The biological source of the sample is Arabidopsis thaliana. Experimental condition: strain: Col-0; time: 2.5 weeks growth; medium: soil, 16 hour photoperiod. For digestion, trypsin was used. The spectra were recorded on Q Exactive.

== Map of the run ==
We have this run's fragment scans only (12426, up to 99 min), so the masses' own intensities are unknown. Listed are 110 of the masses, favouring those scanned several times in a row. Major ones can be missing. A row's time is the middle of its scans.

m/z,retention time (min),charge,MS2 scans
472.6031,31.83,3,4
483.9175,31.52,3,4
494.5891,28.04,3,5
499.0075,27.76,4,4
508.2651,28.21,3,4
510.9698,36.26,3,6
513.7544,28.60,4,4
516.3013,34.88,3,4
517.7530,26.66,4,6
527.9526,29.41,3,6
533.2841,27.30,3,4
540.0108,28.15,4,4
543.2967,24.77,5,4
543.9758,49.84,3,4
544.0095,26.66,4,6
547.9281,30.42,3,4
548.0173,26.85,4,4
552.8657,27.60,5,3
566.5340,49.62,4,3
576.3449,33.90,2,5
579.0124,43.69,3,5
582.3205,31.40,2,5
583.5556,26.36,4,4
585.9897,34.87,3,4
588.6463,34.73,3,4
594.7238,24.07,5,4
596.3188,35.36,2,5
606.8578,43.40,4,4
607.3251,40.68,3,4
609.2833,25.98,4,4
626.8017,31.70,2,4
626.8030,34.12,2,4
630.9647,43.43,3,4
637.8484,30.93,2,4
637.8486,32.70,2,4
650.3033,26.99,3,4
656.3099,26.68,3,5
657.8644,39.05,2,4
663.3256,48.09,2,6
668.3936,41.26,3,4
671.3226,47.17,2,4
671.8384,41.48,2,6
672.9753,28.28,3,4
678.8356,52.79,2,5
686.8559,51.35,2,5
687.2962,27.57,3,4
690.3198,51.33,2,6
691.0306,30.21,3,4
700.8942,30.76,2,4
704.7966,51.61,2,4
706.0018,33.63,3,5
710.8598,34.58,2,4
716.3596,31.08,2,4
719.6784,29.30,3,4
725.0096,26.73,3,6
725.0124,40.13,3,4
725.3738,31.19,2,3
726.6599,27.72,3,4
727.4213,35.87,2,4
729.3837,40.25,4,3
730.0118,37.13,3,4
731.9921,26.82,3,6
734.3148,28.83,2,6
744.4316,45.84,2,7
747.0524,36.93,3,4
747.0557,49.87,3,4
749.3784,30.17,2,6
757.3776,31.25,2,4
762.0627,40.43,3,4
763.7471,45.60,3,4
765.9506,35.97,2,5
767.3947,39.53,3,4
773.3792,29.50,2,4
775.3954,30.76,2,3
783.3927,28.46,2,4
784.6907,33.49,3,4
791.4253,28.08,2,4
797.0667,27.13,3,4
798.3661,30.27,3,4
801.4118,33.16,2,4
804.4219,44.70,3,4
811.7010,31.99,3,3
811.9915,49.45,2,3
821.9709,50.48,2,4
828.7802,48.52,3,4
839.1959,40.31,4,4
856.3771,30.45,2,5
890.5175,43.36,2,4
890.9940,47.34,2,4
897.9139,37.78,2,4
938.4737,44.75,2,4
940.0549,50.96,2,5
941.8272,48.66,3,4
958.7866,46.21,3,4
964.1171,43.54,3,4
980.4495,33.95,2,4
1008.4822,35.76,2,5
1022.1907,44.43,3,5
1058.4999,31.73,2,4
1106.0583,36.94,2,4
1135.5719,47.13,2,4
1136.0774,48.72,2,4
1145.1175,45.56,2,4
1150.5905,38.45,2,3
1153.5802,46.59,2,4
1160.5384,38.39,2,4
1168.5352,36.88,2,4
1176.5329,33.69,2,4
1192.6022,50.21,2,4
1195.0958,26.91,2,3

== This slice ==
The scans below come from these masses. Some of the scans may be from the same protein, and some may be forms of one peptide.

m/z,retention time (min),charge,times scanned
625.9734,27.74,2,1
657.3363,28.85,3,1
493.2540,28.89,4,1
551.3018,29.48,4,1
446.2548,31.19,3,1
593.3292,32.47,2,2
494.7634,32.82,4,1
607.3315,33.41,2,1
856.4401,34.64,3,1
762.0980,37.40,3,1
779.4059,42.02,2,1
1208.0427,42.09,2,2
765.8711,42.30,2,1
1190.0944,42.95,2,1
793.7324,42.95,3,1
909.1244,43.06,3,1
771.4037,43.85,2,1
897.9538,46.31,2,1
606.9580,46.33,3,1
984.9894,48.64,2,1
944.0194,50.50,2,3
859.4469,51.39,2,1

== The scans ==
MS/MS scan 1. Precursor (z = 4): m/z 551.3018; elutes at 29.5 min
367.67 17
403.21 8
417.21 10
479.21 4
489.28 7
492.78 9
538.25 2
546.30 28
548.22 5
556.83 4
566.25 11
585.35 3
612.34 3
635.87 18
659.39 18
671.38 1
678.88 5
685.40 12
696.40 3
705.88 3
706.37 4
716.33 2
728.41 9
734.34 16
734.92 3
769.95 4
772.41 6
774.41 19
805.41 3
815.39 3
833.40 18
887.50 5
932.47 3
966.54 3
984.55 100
Candidate peptides:
#1 FHGHSPAVVTGKPIDLGGSLGR (confidence 99%)
From: Glutamate dehydrogenase 2 (GDH2, Q38946) (or a close relative)
Ions assigned: y5 489.28; y6 +G 546.30; y7 +L 659.39; y8 +D 774.41; y9 +I 887.50; y10 +P 984.55; y10++ 492.78; y11++ +K 556.83; y12++ +G 585.35; y13++ +T 635.87; y14++ +V 685.40; y15++ +V 734.92; b4 479.21; b5 +S 566.25; b7 +PA 734.34; b7++ 367.67; b8 +V 833.40; b8++ 417.21; b9 +V 932.47; b15++ 772.41; y10-H2O 966.54; b7-H2O 716.33; b8-H2O 815.39; b14-H2O++ 705.88; b14-NH3++ 706.37; a8 805.41

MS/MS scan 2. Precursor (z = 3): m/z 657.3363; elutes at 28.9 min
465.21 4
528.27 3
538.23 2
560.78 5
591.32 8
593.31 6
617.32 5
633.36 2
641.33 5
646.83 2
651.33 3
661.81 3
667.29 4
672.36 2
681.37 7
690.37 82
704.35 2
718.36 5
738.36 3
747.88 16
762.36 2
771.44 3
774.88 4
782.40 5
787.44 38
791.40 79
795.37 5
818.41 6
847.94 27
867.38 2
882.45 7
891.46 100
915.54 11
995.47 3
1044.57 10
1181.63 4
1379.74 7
Candidate peptides:
#1 VEPITNMPLSSIPDSVDR (confidence 60%)
From: Probable inactive histone-lysine N-methyltransferase SUVR2 (SUVR2, Q9FNC7), if the peptide is right
Ions assigned: y11++ 593.31; b8 882.45; b13 1379.74; p-H2O+++ 651.33

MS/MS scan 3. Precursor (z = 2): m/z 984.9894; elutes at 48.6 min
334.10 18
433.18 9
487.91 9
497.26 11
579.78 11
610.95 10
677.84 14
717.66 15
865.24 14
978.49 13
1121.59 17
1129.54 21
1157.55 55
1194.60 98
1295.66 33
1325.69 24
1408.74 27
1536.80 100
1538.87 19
Candidate peptides:
#1 AM[Oxidation]DVGALTPFLWAFEER (confidence 80%)
From: NADH dehydrogenase [ubiquinone] iron-sulfur protein 2 (NAD7, P93306), if the peptide is right
Ions assigned: y9 1194.60; y10 +T 1295.66; y11 +L 1408.74; y13 +GA 1536.80; b3 +AM[Oxidation]D 334.10; b4 +V 433.18; b13-CH4SO 1325.69

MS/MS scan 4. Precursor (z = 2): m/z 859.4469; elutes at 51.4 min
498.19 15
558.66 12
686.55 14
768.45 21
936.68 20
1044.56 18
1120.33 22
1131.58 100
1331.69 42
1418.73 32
Candidate peptides:
#1 DLASSLSEFGLIYFR (confidence 90%)
From: Adenylosuccinate lyase (At4g18440, Q8RY94)
Ions assigned: y6 768.45; y8 +EF 1044.56; y9 +S 1131.58; y11 +SL 1331.69; y12 +S 1418.73

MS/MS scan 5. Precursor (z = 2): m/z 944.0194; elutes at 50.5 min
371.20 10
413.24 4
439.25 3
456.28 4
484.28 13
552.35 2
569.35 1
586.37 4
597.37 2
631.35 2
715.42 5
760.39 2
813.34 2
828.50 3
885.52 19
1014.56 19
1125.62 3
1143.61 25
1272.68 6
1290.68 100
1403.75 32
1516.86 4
Candidate peptides:
#1 AALDLIFEEGLENIIAR (confidence 99%)
From: Serine--glyoxylate aminotransferase (AGT1, Q56YA5)
Ions assigned: y5 586.37; y6 +E 715.42; y7 +L 828.50; y8 +G 885.52; y9 +E 1014.56; y10 +E 1143.61; y11 +F 1290.68; y12 +I 1403.75; y13 +L 1516.86; b5 484.28; b6 +I 597.37; y11-H2O 1272.68; int ALDL 413.24

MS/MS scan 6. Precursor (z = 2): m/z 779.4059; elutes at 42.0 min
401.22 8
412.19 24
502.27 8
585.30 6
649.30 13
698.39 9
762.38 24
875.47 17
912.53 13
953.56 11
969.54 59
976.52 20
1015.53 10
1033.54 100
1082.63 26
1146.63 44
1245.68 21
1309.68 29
Candidate peptides:
#1 TFYLGTLLM[Oxidation]TPER (confidence 99%)
From: Phytoene synthase 1, chloroplastic (PSY1, P37271)
Ions assigned: y3 +PER 401.22; y4 +T 502.27; y5 +M[Oxidation] 649.30; y6 +L 762.38; y7 +L 875.47; y8 +T 976.52; y9 +G 1033.54; y10 +L 1146.63; y11 +Y 1309.68; b3 +TFY 412.19; y5-CH4SO 585.30; y6-CH4SO 698.39; y8-CH4SO 912.53; y9-CH4SO 969.54; y9-H2O 1015.53; y10-CH4SO 1082.63; y11-CH4SO 1245.68

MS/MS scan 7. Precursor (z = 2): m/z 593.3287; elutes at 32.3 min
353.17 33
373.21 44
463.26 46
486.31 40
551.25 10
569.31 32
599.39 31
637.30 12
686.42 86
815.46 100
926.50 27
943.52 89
Candidate peptides:
#1 EIQESLLTPR (confidence 99%)
From: Magnesium-protoporphyrin IX monomethyl ester [oxidative] cyclase, chloroplastic (CRD1, Q9M591)
Ions assigned: y3 +TPR 373.21; y4 +L 486.31; y5 +L 599.39; y6 +S 686.42; y7 +E 815.46; y8 +Q 943.52; y8-NH3 926.50; y8-H2O++ 463.26

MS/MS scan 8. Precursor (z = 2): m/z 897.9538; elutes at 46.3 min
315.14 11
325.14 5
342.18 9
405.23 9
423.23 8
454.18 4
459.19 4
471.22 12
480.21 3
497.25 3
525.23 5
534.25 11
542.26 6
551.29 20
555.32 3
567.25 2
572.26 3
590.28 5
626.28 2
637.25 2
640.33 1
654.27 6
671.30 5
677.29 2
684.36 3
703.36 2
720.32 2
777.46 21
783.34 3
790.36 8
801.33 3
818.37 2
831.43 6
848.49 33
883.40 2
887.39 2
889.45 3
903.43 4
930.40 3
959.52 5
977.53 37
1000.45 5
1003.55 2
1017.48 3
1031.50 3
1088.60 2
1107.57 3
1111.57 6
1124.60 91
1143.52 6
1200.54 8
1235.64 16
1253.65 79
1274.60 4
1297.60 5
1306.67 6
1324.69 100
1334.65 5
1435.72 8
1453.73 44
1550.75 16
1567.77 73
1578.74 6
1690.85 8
Candidate peptides:
#1 NLNEAEFEALLQEFK (confidence 99%)
From: Magnesium-protoporphyrin IX monomethyl ester [oxidative] cyclase, chloroplastic (CRD1, Q9M591)
Ions assigned: y3 +EFK 423.23; y4 +Q 551.29; y6 +LL 777.46; y7 +A 848.49; y8 +E 977.53; y9 +F 1124.60; y10 +E 1253.65; y11 +A 1324.69; y12 +E 1453.73; y13 +N 1567.77; b3 +NLN 342.18; b4 +E 471.22; b5 +A 542.26; b6 +E 671.30; b7 +F 818.37; y4-NH3 534.25; y8-H2O 959.52; y9-NH3 1107.57; y10-H2O 1235.64; y11-H2O 1306.67; y12-H2O 1435.72; y13-NH3 1550.75; b5-NH3 525.23; b6-NH3 654.27; b8-NH3 930.40; b9-H2O 1000.45

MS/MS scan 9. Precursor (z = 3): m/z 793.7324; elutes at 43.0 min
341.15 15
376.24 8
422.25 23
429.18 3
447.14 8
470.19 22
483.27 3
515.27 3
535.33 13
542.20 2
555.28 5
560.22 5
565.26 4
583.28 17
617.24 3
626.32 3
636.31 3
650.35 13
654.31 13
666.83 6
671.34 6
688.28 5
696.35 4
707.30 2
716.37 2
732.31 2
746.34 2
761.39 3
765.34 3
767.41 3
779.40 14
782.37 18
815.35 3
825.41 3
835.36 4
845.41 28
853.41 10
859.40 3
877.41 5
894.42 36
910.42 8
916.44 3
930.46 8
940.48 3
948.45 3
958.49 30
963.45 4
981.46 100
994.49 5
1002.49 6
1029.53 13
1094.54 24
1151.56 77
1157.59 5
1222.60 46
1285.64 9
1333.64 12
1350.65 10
Candidate peptides:
#1 VYLPQDELAQAGLSDEDIFAGK (confidence 99%)
From: Phytoene synthase 1, chloroplastic (PSY1, P37271)
Ions assigned: y4 422.25; y5 +I 535.33; y6 +D 650.35; y7 +E 779.40; y8 +D 894.42; y9 +S 981.46; y10 +L 1094.54; y11 +G 1151.56; y12 +A 1222.60; y13 +Q 1350.65; y19++ 1002.49; b6 716.37; b7 +E 845.41; b8 +L 958.49; b9 +A 1029.53; b10 +Q 1157.59; b12 +AG 1285.64; y7-H2O 761.39; y9-H2O 963.45; y13-NH3 1333.64; y13-H2O++ 666.83; b8-H2O 940.48; int PQD 341.15; int SDED 447.14; int PQDE 470.19; int PQDEL 583.28; int PQDELA 654.31

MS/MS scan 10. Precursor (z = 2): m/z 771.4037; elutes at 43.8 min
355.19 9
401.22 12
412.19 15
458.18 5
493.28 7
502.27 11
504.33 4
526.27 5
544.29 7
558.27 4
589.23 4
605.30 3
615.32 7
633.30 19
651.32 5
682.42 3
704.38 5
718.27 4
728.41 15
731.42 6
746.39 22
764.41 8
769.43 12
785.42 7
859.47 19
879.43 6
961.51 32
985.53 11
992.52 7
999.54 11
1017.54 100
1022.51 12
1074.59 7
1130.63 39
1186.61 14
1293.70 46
Against scan 6, this peptide measures about 16.00 Da lighter. The peaks in common include scan 6's b3, y3 and y4. Shifted by that mass: that scan's y5 to 633.30, y6 to 746.39, y7 to 859.47, y9 to 1017.54, y10 to 1130.63.
Candidate peptides:
#1 TFYLGTLLMTPER (confidence 90%)
From: Phytoene synthase 1, chloroplastic (PSY1, P37271)
Ions assigned: y3 +PER 401.22; y4 +T 502.27; y5 +M 633.30; y6 +L 746.39; y7 +L 859.47; y9 +GT 1017.54; y10 +L 1130.63; y11 +Y 1293.70; b3 +TFY 412.19; y9-H2O 999.54

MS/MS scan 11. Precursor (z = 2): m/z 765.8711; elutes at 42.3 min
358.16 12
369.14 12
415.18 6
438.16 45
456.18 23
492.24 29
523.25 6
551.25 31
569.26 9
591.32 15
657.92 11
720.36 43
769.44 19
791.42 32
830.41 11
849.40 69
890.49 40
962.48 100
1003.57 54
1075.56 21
Candidate peptides:
#1 [Gln->pyro-Glu]-QQESLLEEVSETR (confidence 99%)
From: UPF0496 protein At3g28270 (At3g28270, Q9LHD9)
Ions assigned: y4 492.24; y5 +V 591.32; y6 +E 720.36; y7 +E 849.40; y8 +L 962.48; y9 +L 1075.56; b3 +[Gln->pyro-Glu]-QQE 369.14; b4 +S 456.18; b5 +L 569.26; b4-H2O 438.16; b5-H2O 551.25
Probably mixed in: IEDAVLVALNNGFR (2+), giving b3 358.16; y7 791.42; y8 890.49; y9 1003.57

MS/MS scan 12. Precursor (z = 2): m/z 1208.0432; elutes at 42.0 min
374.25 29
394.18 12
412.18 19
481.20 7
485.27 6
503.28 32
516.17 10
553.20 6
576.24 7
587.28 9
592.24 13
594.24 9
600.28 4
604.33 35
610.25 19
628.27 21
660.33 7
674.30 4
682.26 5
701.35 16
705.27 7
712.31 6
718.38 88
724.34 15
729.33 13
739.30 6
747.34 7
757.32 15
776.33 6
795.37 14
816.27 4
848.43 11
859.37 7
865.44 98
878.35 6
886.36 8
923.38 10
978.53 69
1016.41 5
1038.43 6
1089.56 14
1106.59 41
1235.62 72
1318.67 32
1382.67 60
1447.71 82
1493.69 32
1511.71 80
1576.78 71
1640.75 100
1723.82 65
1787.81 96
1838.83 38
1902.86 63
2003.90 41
Candidate peptides:
#1 FYTTDFEEM[Oxidation]EQLFNTEINK (confidence 99%)
From: Magnesium-protoporphyrin IX monomethyl ester [oxidative] cyclase, chloroplastic (CRD1, Q9M591)
Ions assigned: y3 +INK 374.25; y4 +E 503.28; y5 +T 604.33; y6 +N 718.38; y7 +F 865.44; y8 +L 978.53; y9 +Q 1106.59; y10 +E 1235.62; y11 +M[Oxidation] 1382.67; y12 +E 1511.71; y13 +E 1640.75; y14 +F 1787.81; y15 +D 1902.86; y16 +T 2003.90; b3 +FYT 412.18; b5 +TD 628.27; y4-H2O 485.27; y6-NH3 701.35; y7-NH3 848.43; y9-NH3 1089.56; y11-CH4SO 1318.67; y12-CH4SO 1447.71; y12-H2O 1493.69; y12-H2O++ 747.34; y14-CH4SO 1723.82; b3-H2O 394.18; b5-H2O 610.25; b6-H2O 757.32; b7-H2O 886.36

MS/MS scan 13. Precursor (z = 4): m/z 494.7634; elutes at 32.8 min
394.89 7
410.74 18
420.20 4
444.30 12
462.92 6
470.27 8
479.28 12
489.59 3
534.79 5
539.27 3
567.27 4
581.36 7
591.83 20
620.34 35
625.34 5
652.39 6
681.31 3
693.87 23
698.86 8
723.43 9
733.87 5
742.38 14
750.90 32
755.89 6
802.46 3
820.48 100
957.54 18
Candidate peptides:
#1 NFTLNFGPQHPAAHGVLR (confidence 99%)
From: NADH dehydrogenase [ubiquinone] iron-sulfur protein 2 (NAD7, P93306)
Ions assigned: y4 444.30; y5 +H 581.36; y6 +A 652.39; y7 +A 723.43; y8 +P 820.48; y8++ 410.74; y9 +H 957.54; y9++ 479.28; y11++ +PQ 591.83; y11+++ 394.89; y12++ +G 620.34; y13++ +F 693.87; y13+++ 462.92; y14++ +N 750.90; y10-NH3++ 534.79; y14-NH3++ 742.38; int GPQH 420.20

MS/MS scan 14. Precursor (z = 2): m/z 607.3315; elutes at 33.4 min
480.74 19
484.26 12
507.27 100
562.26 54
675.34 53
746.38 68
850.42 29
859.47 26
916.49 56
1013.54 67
Candidate peptides:
#1 SLPGLAISQDGR (confidence 99%)
From: T24P13.14 (Q9LQX6)
Ions assigned: y5 562.26; y6 +I 675.34; y7 +A 746.38; y8 +L 859.47; y9 +G 916.49; y10 +P 1013.54; y10++ 507.27

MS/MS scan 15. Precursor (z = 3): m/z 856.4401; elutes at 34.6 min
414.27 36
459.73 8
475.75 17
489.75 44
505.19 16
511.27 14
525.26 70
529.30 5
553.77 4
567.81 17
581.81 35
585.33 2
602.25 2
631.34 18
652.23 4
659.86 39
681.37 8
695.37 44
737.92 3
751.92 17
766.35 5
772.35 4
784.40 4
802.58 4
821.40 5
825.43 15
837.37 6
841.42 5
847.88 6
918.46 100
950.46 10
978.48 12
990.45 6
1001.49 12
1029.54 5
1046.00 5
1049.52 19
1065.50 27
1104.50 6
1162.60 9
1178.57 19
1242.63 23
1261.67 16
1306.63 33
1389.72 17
Candidate peptides:
#1 LVAYHEAGHALVGALM[Oxidation]PEYDPVAK (confidence 99%)
From: ATP-dependent zinc metalloprotease FTSH 5, chloroplastic (FTSH5, Q9FH02) (or a close relative)
Ions assigned: y4 414.27; y5 +D 529.30; y7 +EY 821.40; y8 +P 918.46; y8++ 459.73; y9 +M[Oxidation] 1065.50; y10 +L 1178.57; y12 +GA 1306.63; b7 784.40; b8 +G 841.42; b9 +H 978.48; b9++ 489.75; b10 +A 1049.52; b10++ 525.26; b11 +L 1162.60; b11++ 581.81; b12 +V 1261.67; b12++ 631.34; b13++ +G 659.86; b14 +A 1389.72; b14++ 695.37; b15++ +L 751.92; b16++ +M[Oxidation] 825.43; y9-CH4SO 1001.49; y12-CH4SO 1242.63; int PEYDP 602.25

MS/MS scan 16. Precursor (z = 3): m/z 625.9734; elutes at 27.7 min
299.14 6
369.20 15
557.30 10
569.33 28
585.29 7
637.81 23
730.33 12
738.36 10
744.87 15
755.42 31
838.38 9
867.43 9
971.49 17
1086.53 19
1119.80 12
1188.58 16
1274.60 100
Candidate peptides:
#1 AASSATISTDSESVSLGHR (confidence 90%)
From: Cysteine desulfurase 1, chloroplastic (NFS2, Q93WX6)
Ions assigned: y3 +GHR 369.20; y5 +SL 569.33; y7 +SV 755.42; y9 +SE 971.49; y10 +D 1086.53; y12 +ST 1274.60; y12++ 637.81; y14++ +TI 744.87; y17++ +SSA 867.43; y11-H2O++ 585.29

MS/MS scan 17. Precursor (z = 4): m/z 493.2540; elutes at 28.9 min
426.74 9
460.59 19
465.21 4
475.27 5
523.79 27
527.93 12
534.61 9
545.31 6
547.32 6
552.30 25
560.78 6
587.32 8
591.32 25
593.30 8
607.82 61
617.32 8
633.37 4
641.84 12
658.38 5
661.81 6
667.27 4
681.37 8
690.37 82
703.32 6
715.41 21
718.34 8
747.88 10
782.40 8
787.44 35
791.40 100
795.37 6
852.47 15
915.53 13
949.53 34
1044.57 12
Candidate peptides:
#1 VEPITNMPLSSIPDSVDR (confidence 60%)
From: Probable inactive histone-lysine N-methyltransferase SUVR2 (SUVR2, Q9FNC7), if the peptide is right
Ions assigned: y11++ 593.30

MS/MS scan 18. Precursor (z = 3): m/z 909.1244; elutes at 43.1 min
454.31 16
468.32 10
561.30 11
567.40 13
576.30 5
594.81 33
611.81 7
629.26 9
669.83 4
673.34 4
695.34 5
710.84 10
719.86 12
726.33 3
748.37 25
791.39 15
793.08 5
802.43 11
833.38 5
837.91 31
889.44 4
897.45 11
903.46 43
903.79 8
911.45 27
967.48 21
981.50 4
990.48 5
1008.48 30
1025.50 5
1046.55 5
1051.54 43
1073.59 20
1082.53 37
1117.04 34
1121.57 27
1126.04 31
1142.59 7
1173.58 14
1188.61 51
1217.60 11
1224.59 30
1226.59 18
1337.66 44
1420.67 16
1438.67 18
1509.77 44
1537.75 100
Candidate peptides:
#1 YADRLEPYITDTVHFINDSISQK (confidence 99%)
From: Adenylosuccinate synthetase, chloroplastic (PURA, Q96529)
Ions assigned: y7 791.39; y9 +FI 1051.54; y10 +H 1188.61; y10++ 594.81; b6 748.37; b8 +PY 1008.48; b9 +I 1121.57; b10++ +T 611.81; b11 +D 1337.66; b12 +T 1438.67; b12++ 719.86; b13 +V 1537.75; b14++ +H 837.91; b15++ +F 911.45; b18++ +IND 1082.53; b19++ +S 1126.04; b8-H2O 990.48; b12-H2O 1420.67; b12-H2O++ 710.84; b19-H2O++ 1117.04; b20-H2O++ 1173.58; b21-NH3++ 1217.60; a13 1509.77

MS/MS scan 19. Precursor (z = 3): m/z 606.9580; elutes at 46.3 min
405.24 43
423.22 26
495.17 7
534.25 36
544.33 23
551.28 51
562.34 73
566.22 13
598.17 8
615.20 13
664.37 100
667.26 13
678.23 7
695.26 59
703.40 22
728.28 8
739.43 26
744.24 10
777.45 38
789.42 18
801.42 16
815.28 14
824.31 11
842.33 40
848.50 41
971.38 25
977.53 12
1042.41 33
Against scan 8, the neutral mass is about 23.96 Da heavier. The peaks in common include that scan's y4, y6, y7 and y8. Moved by the same mass: that scan's b4 to 495.17, b5 to 566.22, b6 to 695.26, b7 to 842.33.
Candidate peptides:
#1 NLNEAEFEALLQEFK, carrying an aluminium ion in place of three protons (+23.958 Da) at an undetermined site (confidence 90%)
From: Magnesium-protoporphyrin IX monomethyl ester [oxidative] cyclase, chloroplastic (CRD1, Q9M591)
Ions assigned: y4 551.28; y5 +L 664.37; y6 +L 777.45; y7 +A 848.50; y8 +E 977.53; b4 495.17; b5 +A 566.22; b6 +E 695.26; b7 +F 842.33; b8 +E 971.38; b9 +A 1042.41; y4-NH3 534.25; b6-NH3 678.23; b7-H2O 824.31; a6 667.26

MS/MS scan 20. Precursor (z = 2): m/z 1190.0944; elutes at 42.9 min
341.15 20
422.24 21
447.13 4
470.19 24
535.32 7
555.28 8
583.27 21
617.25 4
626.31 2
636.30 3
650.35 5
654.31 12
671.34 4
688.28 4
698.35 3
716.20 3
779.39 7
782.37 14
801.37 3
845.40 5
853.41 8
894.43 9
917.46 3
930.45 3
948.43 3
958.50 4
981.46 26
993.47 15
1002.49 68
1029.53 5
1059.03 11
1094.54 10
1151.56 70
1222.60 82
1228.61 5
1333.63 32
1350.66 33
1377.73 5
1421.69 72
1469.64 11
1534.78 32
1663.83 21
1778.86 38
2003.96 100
Same neutral mass as scan 9, in a different charge state and at about the same time. The peaks in common include that scan's y7, y8, y9, y10, y11, y12, y13 and y19++.
Candidate peptides:
#1 VYLPQDELAQAGLSDEDIFAGK (confidence 99%)
From: Phytoene synthase 1, chloroplastic (PSY1, P37271)
Ions assigned: y4 422.24; y5 +I 535.32; y6 +D 650.35; y7 +E 779.39; y8 +D 894.43; y9 +S 981.46; y10 +L 1094.54; y11 +G 1151.56; y12 +A 1222.60; y13 +Q 1350.66; y14 +A 1421.69; y15 +L 1534.78; y16 +E 1663.83; y17 +D 1778.86; y19 +PQ 2003.96; y19++ 1002.49; y20++ +L 1059.03; b7 845.40; b8 +L 958.50; b9 +A 1029.53; b11 +QA 1228.61; y13-NH3 1333.63; y19-H2O++ 993.47; b6-H2O 698.35; int PQD 341.15; int PQDE 470.19; int PQDELA 654.31

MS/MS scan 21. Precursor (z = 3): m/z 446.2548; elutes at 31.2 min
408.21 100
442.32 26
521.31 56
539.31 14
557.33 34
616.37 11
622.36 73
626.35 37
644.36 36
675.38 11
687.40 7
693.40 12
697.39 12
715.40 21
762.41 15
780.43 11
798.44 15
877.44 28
Candidate peptides:
#1 KITVDSATLFNK (confidence 90%)
From: 1-deoxy-D-xylulose 5-phosphate reductoisomerase, chloroplastic (DXR, Q9XFS9)
Ions assigned: y4 521.31; y5 +T 622.36; y6 +A 693.40; y7 +S 780.43; b5 557.33; b6 +S 644.36; b7 +A 715.40; y6-H2O 675.38; y7-H2O 762.41; y8-H2O 877.44; b6-H2O 626.35; b7-H2O 697.39; b8-H2O 798.44; a6 616.37; a7 687.40

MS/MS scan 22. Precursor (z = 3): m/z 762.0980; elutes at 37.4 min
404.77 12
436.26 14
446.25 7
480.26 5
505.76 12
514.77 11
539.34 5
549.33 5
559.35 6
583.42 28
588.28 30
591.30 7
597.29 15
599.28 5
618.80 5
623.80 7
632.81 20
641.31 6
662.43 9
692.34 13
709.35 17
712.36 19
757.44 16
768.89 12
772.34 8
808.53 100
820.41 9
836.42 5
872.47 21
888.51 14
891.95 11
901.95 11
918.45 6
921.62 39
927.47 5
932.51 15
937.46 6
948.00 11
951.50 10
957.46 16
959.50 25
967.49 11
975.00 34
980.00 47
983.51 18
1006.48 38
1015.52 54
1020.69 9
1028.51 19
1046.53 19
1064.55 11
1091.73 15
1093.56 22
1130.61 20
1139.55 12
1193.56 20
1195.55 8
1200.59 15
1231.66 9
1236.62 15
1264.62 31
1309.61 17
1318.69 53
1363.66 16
Candidate peptides:
#1 VRPYIQDSSM[Oxidation]AVLPQPILLK (confidence 90%)
From: AtTam37 zinc finger domain-containing protein (Q9FN40)
Ions assigned: y5 583.42; y7 +PQ 808.53; y7++ 404.77; y8 +L 921.62; y9 +V 1020.69; y10 +A 1091.73; b6 757.44; b7 +D 872.47; b8 +S 959.50; b8++ 480.26; b9 +S 1046.53; b10 +M[Oxidation] 1193.56; b10++ 597.29; b11 +A 1264.62; b11++ 632.81; b12 +V 1363.66; b9-H2O 1028.51; b9-H2O++ 514.77; b10-H2O++ 588.28; b11-H2O++ 623.80; b17-NH3++ 948.00; a11 1236.62; int LPQP 436.26; int PQPILL 662.43

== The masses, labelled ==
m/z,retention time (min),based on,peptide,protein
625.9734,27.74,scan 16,AASSATISTDSESVSLGHR,NFS2
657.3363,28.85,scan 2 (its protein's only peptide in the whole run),VEPITNMPLSSIPDSVDR (uncertain),"SUVR2, if the peptide is right (rests on one peptide)"
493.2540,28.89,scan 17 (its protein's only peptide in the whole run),VEPITNMPLSSIPDSVDR (uncertain),"SUVR2, if the peptide is right (rests on one peptide)"
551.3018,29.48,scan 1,FHGHSPAVVTGKPIDLGGSLGR,GDH2 (or a close relative)
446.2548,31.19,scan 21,KITVDSATLFNK,DXR
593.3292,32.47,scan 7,EIQESLLTPR,CRD1
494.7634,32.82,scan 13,NFTLNFGPQHPAAHGVLR,NAD7
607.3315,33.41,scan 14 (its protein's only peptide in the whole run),SLPGLAISQDGR,T24P13.14 (Q9LQX6) (rests on one peptide)
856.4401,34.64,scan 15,LVAYHEAGHALVGALM[Oxidation]PEYDPVAK,FTSH5 (or a close relative)
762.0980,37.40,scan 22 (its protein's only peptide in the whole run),VRPYIQDSSM[Oxidation]AVLPQPILLK,AtTam37 zinc finger domain-containing protein (Q9FN40) (rests on one peptide)
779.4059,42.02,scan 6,TFYLGTLLM[Oxidation]TPER,PSY1
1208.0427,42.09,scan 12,FYTTDFEEM[Oxidation]EQLFNTEINK,CRD1
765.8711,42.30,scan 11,[Gln->pyro-Glu]-QQESLLEEVSETR,At3g28270
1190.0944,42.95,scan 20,VYLPQDELAQAGLSDEDIFAGK,PSY1
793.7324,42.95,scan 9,VYLPQDELAQAGLSDEDIFAGK,PSY1
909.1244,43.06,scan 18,YADRLEPYITDTVHFINDSISQK,PURA
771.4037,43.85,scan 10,TFYLGTLLMTPER,PSY1
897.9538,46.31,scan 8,NLNEAEFEALLQEFK,CRD1
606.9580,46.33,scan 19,"NLNEAEFEALLQEFK plus an aluminium ion in place of three protons (+23.958 Da), site not determined",CRD1
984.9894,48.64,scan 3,AM[Oxidation]DVGALTPFLWAFEER (uncertain),"NAD7, if the peptide is right"
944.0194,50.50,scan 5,AALDLIFEEGLENIIAR,AGT1
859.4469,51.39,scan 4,DLASSLSEFGLIYFR,Adenylosuccinate lyase (Q8RY94)

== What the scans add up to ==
- Scans 6, 9, 10 and 20: 2 peptides of Phytoene synthase 1, chloroplastic (PSY1, P37271). These scans cover residues 145-157 and 308-329 of its 422 residues.
- Scans 7, 8, 12 and 19: 3 peptides of Magnesium-protoporphyrin IX monomethyl ester [oxidative] cyclase, chloroplastic (CRD1, Q9M591). These scans cover residues 60-103 of its 409 residues.